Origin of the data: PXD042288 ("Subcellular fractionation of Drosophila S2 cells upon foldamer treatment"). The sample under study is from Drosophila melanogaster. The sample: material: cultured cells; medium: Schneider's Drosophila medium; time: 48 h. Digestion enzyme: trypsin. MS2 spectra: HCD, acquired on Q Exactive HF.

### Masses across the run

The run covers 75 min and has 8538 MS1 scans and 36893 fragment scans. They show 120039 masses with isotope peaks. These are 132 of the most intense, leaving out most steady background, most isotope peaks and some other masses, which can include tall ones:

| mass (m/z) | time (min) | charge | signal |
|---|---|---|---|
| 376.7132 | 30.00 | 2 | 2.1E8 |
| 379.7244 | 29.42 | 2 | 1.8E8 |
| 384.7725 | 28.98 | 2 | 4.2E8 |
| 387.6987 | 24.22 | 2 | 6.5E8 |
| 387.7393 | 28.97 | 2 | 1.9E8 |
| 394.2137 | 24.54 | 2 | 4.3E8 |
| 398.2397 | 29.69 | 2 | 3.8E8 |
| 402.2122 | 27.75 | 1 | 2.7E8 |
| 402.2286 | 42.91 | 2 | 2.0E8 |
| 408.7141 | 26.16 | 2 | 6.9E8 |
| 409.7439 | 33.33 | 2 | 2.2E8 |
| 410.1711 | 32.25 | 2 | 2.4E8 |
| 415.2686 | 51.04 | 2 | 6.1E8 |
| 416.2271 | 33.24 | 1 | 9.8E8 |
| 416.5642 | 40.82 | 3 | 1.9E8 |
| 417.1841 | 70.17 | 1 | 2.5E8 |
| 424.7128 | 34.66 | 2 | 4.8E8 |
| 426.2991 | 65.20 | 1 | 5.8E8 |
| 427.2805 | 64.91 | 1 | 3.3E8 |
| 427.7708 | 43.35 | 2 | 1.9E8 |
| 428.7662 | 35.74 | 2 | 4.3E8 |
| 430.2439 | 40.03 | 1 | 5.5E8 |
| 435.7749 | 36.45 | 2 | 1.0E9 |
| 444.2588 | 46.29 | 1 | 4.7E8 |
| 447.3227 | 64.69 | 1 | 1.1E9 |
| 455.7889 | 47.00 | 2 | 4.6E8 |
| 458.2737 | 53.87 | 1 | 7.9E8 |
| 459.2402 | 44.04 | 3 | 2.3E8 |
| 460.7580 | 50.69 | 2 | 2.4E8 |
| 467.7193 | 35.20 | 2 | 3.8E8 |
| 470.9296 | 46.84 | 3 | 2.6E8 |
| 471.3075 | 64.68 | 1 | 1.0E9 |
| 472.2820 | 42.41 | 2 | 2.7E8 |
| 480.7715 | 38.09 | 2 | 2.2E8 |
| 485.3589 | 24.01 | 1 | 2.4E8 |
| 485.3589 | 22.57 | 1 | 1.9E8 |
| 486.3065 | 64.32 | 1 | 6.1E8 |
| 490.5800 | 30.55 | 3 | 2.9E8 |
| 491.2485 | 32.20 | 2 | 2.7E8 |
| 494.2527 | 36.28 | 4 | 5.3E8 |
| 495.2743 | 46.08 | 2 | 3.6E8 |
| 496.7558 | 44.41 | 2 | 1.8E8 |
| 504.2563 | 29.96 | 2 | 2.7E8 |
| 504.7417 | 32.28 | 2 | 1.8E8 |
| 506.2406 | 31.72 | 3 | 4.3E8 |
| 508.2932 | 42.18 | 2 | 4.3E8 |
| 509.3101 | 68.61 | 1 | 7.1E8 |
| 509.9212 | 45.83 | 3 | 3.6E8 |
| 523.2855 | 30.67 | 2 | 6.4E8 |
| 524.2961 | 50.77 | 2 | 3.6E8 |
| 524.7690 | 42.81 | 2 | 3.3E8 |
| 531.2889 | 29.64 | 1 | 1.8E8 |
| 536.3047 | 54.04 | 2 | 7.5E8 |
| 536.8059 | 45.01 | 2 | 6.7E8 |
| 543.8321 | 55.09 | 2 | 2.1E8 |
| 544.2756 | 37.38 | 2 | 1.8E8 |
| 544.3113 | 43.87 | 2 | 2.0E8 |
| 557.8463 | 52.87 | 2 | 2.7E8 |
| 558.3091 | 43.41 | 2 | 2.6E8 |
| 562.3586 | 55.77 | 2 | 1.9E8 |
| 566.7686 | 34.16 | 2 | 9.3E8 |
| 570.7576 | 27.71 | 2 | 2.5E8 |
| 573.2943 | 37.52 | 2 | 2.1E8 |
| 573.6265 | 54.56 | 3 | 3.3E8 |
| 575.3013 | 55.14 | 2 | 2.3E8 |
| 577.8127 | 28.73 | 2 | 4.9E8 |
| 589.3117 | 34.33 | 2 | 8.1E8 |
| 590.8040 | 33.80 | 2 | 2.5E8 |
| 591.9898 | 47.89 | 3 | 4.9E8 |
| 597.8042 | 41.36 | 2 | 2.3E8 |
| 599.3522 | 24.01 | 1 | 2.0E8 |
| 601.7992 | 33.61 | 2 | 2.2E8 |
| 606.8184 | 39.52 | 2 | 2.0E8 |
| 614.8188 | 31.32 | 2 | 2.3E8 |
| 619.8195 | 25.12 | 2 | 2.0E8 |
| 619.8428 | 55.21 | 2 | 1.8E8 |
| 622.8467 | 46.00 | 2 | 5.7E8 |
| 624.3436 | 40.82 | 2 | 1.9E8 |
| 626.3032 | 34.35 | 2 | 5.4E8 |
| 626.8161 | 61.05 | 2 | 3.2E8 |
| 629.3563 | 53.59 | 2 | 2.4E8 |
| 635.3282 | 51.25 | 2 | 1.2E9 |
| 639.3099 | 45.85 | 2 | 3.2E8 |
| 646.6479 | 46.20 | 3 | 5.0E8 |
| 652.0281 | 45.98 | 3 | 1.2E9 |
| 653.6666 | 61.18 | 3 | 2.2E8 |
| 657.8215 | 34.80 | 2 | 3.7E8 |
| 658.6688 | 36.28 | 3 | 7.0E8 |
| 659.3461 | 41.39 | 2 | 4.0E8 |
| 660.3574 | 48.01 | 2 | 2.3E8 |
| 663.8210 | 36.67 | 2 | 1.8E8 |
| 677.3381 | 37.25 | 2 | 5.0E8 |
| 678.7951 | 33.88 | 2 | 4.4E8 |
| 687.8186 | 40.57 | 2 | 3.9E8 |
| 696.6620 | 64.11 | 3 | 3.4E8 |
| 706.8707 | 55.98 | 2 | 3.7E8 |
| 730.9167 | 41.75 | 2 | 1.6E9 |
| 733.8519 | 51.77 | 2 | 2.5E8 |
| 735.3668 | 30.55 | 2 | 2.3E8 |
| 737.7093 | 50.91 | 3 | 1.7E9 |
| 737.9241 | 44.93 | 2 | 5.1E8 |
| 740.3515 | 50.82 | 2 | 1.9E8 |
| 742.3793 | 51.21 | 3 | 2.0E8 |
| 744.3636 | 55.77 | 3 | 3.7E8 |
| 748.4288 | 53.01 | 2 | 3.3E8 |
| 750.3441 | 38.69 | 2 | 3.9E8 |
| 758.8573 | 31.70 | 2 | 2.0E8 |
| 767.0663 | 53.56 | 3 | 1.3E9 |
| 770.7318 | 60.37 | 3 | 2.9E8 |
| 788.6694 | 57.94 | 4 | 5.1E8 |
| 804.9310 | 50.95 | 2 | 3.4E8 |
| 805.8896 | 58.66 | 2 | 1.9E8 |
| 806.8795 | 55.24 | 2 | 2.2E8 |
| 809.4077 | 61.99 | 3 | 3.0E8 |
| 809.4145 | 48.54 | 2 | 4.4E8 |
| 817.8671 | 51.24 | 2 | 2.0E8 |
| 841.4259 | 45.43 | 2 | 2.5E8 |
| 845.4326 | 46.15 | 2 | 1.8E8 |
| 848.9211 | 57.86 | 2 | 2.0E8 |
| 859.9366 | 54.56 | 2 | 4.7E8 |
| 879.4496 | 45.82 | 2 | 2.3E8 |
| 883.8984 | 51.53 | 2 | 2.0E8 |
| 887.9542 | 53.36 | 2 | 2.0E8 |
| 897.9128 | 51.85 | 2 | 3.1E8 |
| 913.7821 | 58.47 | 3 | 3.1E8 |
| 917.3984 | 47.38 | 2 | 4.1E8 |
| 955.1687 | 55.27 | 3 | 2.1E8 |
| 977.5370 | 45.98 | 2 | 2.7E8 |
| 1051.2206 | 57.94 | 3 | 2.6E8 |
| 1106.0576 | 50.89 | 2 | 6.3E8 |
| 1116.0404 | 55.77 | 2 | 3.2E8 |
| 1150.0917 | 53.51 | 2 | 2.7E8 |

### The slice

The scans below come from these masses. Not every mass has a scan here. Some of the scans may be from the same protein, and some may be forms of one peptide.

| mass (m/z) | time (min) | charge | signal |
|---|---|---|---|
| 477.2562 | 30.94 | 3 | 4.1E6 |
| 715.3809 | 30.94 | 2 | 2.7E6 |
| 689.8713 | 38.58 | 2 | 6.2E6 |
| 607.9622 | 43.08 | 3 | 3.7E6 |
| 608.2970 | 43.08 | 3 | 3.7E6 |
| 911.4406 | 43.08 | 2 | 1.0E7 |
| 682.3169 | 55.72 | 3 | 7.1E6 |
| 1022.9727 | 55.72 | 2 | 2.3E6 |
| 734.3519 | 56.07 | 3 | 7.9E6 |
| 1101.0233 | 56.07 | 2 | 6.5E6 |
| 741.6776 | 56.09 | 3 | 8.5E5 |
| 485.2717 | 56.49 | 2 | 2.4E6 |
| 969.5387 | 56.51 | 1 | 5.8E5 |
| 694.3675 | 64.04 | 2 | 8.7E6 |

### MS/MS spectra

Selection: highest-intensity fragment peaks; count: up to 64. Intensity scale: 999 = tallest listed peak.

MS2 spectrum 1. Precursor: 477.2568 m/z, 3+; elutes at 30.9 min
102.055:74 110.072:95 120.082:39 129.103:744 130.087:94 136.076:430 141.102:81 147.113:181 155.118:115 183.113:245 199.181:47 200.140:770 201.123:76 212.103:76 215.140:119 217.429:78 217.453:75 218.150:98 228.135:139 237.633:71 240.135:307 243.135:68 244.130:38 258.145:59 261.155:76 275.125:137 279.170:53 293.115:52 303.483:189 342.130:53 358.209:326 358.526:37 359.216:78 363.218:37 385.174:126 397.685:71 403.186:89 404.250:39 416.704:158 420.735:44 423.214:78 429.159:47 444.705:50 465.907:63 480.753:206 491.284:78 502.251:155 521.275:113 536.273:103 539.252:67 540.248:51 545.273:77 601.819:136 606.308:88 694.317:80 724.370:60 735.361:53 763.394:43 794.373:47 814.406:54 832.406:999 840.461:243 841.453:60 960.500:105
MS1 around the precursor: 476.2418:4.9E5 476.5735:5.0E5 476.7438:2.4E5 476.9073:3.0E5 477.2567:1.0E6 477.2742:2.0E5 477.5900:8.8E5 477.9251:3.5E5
ID: NLIEKPEDSSVAK - very high
Protein: V-type proton ATPase subunit H (VhaSFD, Q9V3J1)
Matched peaks:
147.113: y1 +K
218.150: y2 +A
404.250: y4 +SV
491.284: y5 +S
606.308: y6 +D
735.361: y7 +E
832.406: y8 +P
416.704: y8^2
960.500: y9 +K
480.753: y9^2
545.273: y10^2 +E
601.819: y11^2 +I
228.135: b2 +NL
129.103: y1-H2O
130.087: y1-NH3
201.123: y2-NH3
237.633: y5-NH3^2
536.273: y10-H2O^2
200.140: a2
215.140: int IE-CO
240.135: int EK-H2O
243.135: int IE
258.145: int EK
342.130: int PED
429.159: int PEDS
102.055: Imm-E

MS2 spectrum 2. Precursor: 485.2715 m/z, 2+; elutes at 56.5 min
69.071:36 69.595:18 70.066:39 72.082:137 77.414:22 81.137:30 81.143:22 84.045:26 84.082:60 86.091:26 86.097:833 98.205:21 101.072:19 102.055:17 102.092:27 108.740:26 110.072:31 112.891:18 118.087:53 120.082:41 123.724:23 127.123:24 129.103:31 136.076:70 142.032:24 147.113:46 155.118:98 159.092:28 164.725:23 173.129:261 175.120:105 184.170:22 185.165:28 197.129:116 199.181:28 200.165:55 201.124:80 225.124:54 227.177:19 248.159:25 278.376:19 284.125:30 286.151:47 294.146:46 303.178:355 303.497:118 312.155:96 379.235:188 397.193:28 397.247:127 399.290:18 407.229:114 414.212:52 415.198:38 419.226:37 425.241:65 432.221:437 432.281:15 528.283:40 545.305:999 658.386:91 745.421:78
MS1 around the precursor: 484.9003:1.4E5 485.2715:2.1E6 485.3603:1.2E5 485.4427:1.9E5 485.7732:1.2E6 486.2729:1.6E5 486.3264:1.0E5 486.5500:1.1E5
ID: [-17.0265]-QLSILEQR - very high
Protein: V-type proton ATPase subunit H (VhaSFD, Q9V3J1)
Matched peaks:
175.120: y1 +R
303.178: y2 +Q
432.221: y3 +E
545.305: y4 +L
658.386: y5 +I
745.421: y6 +S
225.124: b2 +[-17.0265]-QL
312.155: b3 +S
425.241: b4 +I
286.151: y2-NH3
414.212: y3-H2O
415.198: y3-NH3
528.283: y4-NH3
294.146: b3-H2O
407.229: b4-H2O
84.045: a1
197.129: a2
397.247: a4
173.129: int LS-CO
199.181: int IL-CO
201.124: int LS
227.177: int IL
86.097: Imm-L/I
101.072: Imm-Q
102.055: Imm-E

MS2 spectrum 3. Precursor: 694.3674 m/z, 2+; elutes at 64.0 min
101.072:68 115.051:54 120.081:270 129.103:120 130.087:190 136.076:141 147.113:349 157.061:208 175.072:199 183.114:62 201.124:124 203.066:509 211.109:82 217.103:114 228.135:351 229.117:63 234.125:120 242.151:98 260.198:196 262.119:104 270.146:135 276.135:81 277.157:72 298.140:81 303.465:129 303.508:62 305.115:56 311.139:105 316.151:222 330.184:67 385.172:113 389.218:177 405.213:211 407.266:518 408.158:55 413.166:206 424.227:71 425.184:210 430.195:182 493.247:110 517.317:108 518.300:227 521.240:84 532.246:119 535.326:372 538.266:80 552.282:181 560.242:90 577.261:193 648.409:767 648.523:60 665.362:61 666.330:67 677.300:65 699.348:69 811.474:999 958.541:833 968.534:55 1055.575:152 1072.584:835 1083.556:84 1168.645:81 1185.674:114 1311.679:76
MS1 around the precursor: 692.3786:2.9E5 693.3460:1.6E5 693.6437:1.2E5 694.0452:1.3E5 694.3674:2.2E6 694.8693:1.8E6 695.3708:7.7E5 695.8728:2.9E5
ID: SDLNFYLQFLK - very high
Protein: V-type proton ATPase subunit H (VhaSFD, Q9V3J1)
Matched peaks:
147.113: y1 +K
260.198: y2 +L
407.266: y3 +F
535.326: y4 +Q
648.409: y5 +L
811.474: y6 +Y
958.541: y7 +F
1072.584: y8 +N
1185.674: y9 +L
203.066: b2 +SD
316.151: b3 +L
430.195: b4 +N
577.261: b5 +F
129.103: y1-H2O
130.087: y1-NH3
517.317: y4-H2O
518.300: y4-NH3
1168.645: y9-NH3
298.140: b3-H2O
413.166: b4-NH3
560.242: b5-NH3
175.072: a2
201.124: int DL-CO
228.135: int LN
229.117: int DL
234.125: int NF-CO
242.151: int LQ
262.119: int NF
276.135: int QF
277.157: int YL
311.139: int FY
389.218: int LQF
405.213: int YLQ
424.227: int FYL
425.184: int NFY
538.266: int LNFY
552.282: int FYLQ
101.072: Imm-Q
120.081: Imm-F
136.076: Imm-Y

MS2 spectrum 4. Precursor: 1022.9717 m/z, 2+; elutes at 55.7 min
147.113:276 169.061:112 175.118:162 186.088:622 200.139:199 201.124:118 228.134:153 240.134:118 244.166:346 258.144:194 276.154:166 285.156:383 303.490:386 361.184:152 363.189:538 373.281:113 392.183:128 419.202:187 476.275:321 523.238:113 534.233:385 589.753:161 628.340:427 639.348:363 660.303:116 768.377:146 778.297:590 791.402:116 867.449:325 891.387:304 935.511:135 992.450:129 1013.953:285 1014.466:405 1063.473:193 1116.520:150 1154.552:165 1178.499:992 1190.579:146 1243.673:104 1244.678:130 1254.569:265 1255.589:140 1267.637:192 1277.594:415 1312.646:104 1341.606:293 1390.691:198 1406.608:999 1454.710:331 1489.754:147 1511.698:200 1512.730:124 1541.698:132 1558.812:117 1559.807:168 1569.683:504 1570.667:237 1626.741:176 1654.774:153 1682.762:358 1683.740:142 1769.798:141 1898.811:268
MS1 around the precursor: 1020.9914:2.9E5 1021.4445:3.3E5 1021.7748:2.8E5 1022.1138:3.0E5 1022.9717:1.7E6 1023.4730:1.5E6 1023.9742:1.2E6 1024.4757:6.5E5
ID: RFDDEDITADVEYLSEK - very high
Protein: V-type proton ATPase subunit H (VhaSFD, Q9V3J1)
Matched peaks:
147.113: y1 +K
276.154: y2 +E
363.189: y3 +S
476.275: y4 +L
768.377: y6 +EY
867.449: y7 +V
1154.552: y10 +TAD
1267.637: y11 +I
1511.698: y13 +ED
1626.741: y14 +D
419.202: b3 +RFD
534.233: b4 +D
778.297: b6 +ED
891.387: b7 +I
992.450: b8 +T
1063.473: b9 +A
1178.499: b10 +D
589.753: b10^2
1406.608: b12 +VE
1569.683: b13 +Y
1682.762: b14 +L
1769.798: b15 +S
1898.811: b16 +E
258.144: y2-H2O
523.238: b9-H2O^2
1013.953: prec-H2O^2
1014.466: prec-NH3^2
201.124: int LS
392.183: int VEY

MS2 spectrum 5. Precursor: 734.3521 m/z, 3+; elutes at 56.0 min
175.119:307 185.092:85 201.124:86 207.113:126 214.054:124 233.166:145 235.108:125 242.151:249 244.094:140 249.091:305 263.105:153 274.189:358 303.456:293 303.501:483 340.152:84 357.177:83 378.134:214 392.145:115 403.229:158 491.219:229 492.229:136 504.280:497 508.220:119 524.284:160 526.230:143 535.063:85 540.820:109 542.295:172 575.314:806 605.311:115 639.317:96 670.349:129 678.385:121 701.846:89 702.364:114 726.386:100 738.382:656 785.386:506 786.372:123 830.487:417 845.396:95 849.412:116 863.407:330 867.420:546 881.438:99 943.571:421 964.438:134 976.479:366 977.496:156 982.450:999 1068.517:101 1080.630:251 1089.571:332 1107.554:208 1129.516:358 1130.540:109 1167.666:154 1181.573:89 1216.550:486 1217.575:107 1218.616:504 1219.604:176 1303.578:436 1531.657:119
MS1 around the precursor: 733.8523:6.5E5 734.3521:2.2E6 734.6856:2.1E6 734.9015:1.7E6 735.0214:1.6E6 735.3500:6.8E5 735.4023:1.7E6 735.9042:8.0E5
ID: LQNSVQDLSSFDEYATEVR - very high
Protein: V-type proton ATPase subunit H (VhaSFD, Q9V3J1)
Matched peaks:
175.119: y1 +R
274.189: y2 +V
403.229: y3 +E
504.280: y4 +T
575.314: y5 +A
738.382: y6 +Y
867.420: y7 +E
982.450: y8 +D
1129.516: y9 +F
1216.550: y10 +S
1303.578: y11 +S
242.151: b2 +LQ
542.295: b5 +NSV
670.349: b6 +Q
785.386: b7 +D
1219.604: b11
849.412: y7-H2O
964.438: y8-H2O
524.284: b5-H2O
881.438: b8-NH3
201.124: int LS
207.113: int SF-CO
235.108: int SF
244.094: int QD
263.105: int FD
357.177: int QDL
392.145: int FDE

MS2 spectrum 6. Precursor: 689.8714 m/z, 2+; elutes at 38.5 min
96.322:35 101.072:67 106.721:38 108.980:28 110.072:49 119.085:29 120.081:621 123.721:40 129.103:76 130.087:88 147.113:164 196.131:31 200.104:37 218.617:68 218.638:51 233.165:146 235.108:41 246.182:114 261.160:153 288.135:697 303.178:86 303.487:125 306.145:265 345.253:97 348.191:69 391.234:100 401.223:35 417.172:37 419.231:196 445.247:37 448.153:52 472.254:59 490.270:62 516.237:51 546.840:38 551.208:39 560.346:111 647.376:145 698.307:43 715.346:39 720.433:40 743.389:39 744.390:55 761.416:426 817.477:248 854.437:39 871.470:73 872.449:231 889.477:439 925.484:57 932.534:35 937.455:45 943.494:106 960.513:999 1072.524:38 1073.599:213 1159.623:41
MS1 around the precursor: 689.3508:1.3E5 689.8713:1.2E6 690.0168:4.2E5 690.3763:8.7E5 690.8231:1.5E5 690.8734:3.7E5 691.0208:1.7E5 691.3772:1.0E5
ID: ASFLAQNSSQVVK - very high
Protein: V-type proton ATPase subunit H (VhaSFD, Q9V3J1)
Matched peaks:
147.113: y1 +K
246.182: y2 +V
345.253: y3 +V
560.346: y5 +SQ
647.376: y6 +S
761.416: y7 +N
889.477: y8 +Q
445.247: y8^2
960.513: y9 +A
1073.599: y10 +L
306.145: b3 +ASF
419.231: b4 +L
490.270: b5 +A
129.103: y1-H2O
130.087: y1-NH3
744.390: y7-NH3
871.470: y8-H2O
872.449: y8-NH3
943.494: y9-NH3
288.135: b3-H2O
401.223: b4-H2O
472.254: b5-H2O
715.346: b7-NH3
391.234: a4
200.104: int AQ
233.165: int FL-CO
235.108: int SF
261.160: int FL
348.191: int SFL
417.172: int QNSS
101.072: Imm-Q
120.081: Imm-F

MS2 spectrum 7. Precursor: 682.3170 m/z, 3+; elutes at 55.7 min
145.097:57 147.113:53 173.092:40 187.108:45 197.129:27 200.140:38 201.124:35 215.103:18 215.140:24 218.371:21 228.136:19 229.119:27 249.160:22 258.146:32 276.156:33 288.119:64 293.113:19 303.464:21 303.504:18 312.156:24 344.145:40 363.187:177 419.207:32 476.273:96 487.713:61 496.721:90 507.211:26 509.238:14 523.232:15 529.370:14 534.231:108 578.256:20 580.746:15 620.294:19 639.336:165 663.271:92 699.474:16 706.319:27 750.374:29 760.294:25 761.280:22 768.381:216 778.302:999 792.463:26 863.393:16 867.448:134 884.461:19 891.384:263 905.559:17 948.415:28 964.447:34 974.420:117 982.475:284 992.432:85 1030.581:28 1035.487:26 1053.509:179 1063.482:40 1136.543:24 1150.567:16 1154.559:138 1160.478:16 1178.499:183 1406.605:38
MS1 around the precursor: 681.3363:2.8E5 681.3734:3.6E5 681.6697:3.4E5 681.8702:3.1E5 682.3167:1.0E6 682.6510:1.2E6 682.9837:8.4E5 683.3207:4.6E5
Same neutral mass as scan 4, at another charge and at about the same time. Recurring here: that scan's b12, y1, y2, y3, y4, y6, y7 and y10.
ID: RFDDEDITADVEYLSEK - very high
Protein: V-type proton ATPase subunit H (VhaSFD, Q9V3J1)
Matched peaks:
147.113: y1 +K
276.156: y2 +E
363.187: y3 +S
476.273: y4 +L
639.336: y5 +Y
768.381: y6 +E
867.448: y7 +V
982.475: y8 +D
1053.509: y9 +A
1154.559: y10 +T
419.207: b3 +RFD
534.231: b4 +D
663.271: b5 +E
778.302: b6 +D
891.384: b7 +I
992.432: b8 +T
496.721: b8^2
1178.499: b10 +AD
1406.605: b12 +VE
258.146: y2-H2O
173.092: y3-H2O^2
750.374: y6-H2O
1136.543: y10-H2O
760.294: b6-H2O
761.280: b6-NH3
974.420: b8-H2O
487.713: b8-H2O^2
523.232: b9-H2O^2
1160.478: b10-H2O
580.746: b10-H2O^2
863.393: a7
187.108: int DV-CO
197.129: int IT-H2O
201.124: int LS
215.103: int DV
215.140: int IT
229.119: int DI
288.119: int TAD
293.113: int EY
344.145: int DVE
507.211: int DVEY

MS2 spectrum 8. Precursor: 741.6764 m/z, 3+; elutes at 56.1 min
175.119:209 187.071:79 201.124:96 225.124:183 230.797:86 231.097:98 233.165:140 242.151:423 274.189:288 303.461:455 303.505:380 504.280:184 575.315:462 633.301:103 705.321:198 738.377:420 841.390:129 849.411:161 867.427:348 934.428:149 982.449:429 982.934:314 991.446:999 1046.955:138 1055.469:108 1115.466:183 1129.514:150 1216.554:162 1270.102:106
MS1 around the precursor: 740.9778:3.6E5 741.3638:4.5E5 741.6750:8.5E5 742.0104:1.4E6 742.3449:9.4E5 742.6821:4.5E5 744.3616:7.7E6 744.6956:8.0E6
Relative to scan 5, this peptide measures about 21.97 Da heavier. Recurring here: that scan's y2, y4, y5, y6, y7, y8, y9 and y10.
ID: LQNSVQDLSSFDEYATEVR + a sodium ion in place of a proton (+21.982 Da) (site open) - high
Protein: V-type proton ATPase subunit H (VhaSFD, Q9V3J1)
Matched peaks:
175.119: y1 +R
274.189: y2 +V
504.280: y4 +TE
575.315: y5 +A
738.377: y6 +Y
867.427: y7 +E
982.449: y8 +D
1129.514: y9 +F
1216.554: y10 +S
934.428: y16^2
991.446: y17^2 +N
1055.469: y18^2 +Q
242.151: b2 +LQ
849.411: y7-H2O
982.934: y17-NH3^2
1046.955: y18-NH3^2
225.124: b2-NH3
201.124: int LS
231.097: int TE

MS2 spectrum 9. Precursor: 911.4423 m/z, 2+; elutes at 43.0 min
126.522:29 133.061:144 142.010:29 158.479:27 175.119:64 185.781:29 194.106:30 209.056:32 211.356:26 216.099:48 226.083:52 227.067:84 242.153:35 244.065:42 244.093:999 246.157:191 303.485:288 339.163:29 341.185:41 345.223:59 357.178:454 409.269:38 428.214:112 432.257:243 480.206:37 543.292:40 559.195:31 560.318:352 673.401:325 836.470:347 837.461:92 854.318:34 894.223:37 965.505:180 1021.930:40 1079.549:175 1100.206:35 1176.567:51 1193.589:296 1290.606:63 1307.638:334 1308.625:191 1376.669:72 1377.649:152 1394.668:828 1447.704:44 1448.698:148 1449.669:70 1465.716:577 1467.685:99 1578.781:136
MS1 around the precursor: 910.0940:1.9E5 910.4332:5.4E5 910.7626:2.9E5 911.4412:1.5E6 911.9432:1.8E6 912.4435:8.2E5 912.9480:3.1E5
ID: DQLASNNNEYIQSVAR - very high
Protein: V-type proton ATPase subunit H (VhaSFD, Q9V3J1)
Matched peaks:
175.119: y1 +R
246.157: y2 +A
345.223: y3 +V
432.257: y4 +S
560.318: y5 +Q
673.401: y6 +I
836.470: y7 +Y
965.505: y8 +E
1079.549: y9 +N
1193.589: y10 +N
1307.638: y11 +N
1394.668: y12 +S
1465.716: y13 +A
1578.781: y14 +L
244.093: b2 +DQ
357.178: b3 +L
428.214: b4 +A
543.292: y5-NH3
1176.567: y10-NH3
1290.606: y11-NH3
1376.669: y12-H2O
1377.649: y12-NH3
1447.704: y13-H2O
226.083: b2-H2O
227.067: b2-NH3
339.163: b3-H2O
216.099: a2

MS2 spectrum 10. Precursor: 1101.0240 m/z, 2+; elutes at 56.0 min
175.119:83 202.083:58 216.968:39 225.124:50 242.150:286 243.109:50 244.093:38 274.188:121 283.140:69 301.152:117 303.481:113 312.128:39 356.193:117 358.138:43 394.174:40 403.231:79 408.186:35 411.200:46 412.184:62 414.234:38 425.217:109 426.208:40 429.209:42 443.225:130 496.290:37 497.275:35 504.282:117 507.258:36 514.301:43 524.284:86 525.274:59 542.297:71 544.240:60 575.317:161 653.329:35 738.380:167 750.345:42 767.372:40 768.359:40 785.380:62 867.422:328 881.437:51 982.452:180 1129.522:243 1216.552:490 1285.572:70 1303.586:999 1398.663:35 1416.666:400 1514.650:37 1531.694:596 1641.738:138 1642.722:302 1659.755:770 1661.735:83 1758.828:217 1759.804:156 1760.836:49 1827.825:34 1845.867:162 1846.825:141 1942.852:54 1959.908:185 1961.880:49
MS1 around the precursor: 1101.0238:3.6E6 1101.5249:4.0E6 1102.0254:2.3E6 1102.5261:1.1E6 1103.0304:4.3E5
Same neutral mass as scan 5, at another charge and at about the same time. Shared peaks include that scan's y4, y5, y6, y7, y8, y9, y10 and y11.
ID: LQNSVQDLSSFDEYATEVR - very high
Protein: V-type proton ATPase subunit H (VhaSFD, Q9V3J1)
Matched peaks:
175.119: y1 +R
274.188: y2 +V
403.231: y3 +E
504.282: y4 +T
575.317: y5 +A
738.380: y6 +Y
867.422: y7 +E
982.452: y8 +D
1129.522: y9 +F
1216.552: y10 +S
1303.586: y11 +S
1416.666: y12 +L
1531.694: y13 +D
1659.755: y14 +Q
1758.828: y15 +V
1845.867: y16 +S
1959.908: y17 +N
242.150: b2 +LQ
356.193: b3 +N
443.225: b4 +S
542.297: b5 +V
785.380: b7 +QD
1285.572: y11-H2O
1398.663: y12-H2O
1641.738: y14-H2O
1642.722: y14-NH3
1827.825: y16-H2O
1942.852: y17-NH3
225.124: b2-NH3
425.217: b4-H2O
524.284: b5-H2O
525.274: b5-NH3
653.329: b6-NH3
767.372: b7-H2O
768.359: b7-NH3
881.437: b8-NH3
514.301: a5
202.083: int NS
243.109: int QN
244.093: int QD
283.140: int NSV-H2O
301.152: int NSV
429.209: int QNSV

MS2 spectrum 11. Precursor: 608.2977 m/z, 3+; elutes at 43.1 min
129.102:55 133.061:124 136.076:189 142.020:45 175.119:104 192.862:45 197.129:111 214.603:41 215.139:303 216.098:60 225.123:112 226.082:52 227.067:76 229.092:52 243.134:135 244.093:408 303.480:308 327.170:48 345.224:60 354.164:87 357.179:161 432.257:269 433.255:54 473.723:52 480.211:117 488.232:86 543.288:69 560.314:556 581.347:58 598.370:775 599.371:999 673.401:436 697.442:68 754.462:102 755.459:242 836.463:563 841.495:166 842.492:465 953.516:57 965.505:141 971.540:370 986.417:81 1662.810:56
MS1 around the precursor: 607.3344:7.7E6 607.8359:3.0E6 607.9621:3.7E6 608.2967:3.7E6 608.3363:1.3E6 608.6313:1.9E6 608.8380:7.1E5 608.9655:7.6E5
ID: DQLASNNNEYIQSVAR via the M+1 peak - very high
Protein: V-type proton ATPase subunit H (VhaSFD, Q9V3J1)
Matched peaks:
175.119: y1 +R
345.224: y3 +VA
432.257: y4 +S
560.314: y5 +Q
673.401: y6 +I
836.463: y7 +Y
965.505: y8 +E
244.093: b2 +DQ
357.179: b3 +L
986.417: b9
543.288: y5-NH3
226.082: b2-H2O
227.067: b2-NH3
216.098: a2
136.076: Imm-Y

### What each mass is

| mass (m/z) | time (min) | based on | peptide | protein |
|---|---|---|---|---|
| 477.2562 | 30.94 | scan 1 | NLIEKPEDSSVAK | VhaSFD |
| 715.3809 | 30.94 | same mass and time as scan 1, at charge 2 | NLIEKPEDSSVAK | VhaSFD |
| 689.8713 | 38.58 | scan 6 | ASFLAQNSSQVVK | VhaSFD |
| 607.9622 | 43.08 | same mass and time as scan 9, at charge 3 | DQLASNNNEYIQSVAR | VhaSFD |
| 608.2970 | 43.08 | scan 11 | DQLASNNNEYIQSVAR via the M+1 peak | VhaSFD |
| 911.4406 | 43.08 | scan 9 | DQLASNNNEYIQSVAR | VhaSFD |
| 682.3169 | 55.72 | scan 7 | RFDDEDITADVEYLSEK | VhaSFD |
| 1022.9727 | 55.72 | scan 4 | RFDDEDITADVEYLSEK | VhaSFD |
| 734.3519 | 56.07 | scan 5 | LQNSVQDLSSFDEYATEVR | VhaSFD |
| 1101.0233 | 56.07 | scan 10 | LQNSVQDLSSFDEYATEVR | VhaSFD |
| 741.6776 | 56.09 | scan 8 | LQNSVQDLSSFDEYATEVR + a sodium ion in place of a proton (+21.982 Da) (site open) | VhaSFD |
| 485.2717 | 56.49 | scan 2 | [-17.0265]-QLSILEQR | VhaSFD |
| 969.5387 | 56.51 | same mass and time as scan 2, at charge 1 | [-17.0265]-QLSILEQR | VhaSFD |
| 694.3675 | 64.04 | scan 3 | SDLNFYLQFLK | VhaSFD |

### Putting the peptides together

- Scans 1, 2, 3, 4, 5, 6, 7, 8, 9, 10 and 11: 7 peptides of V-type proton ATPase subunit H (VhaSFD, Q9V3J1). These scans cover residues 60-72, 156-182, 270-282 and 296-339 of its 468 residues.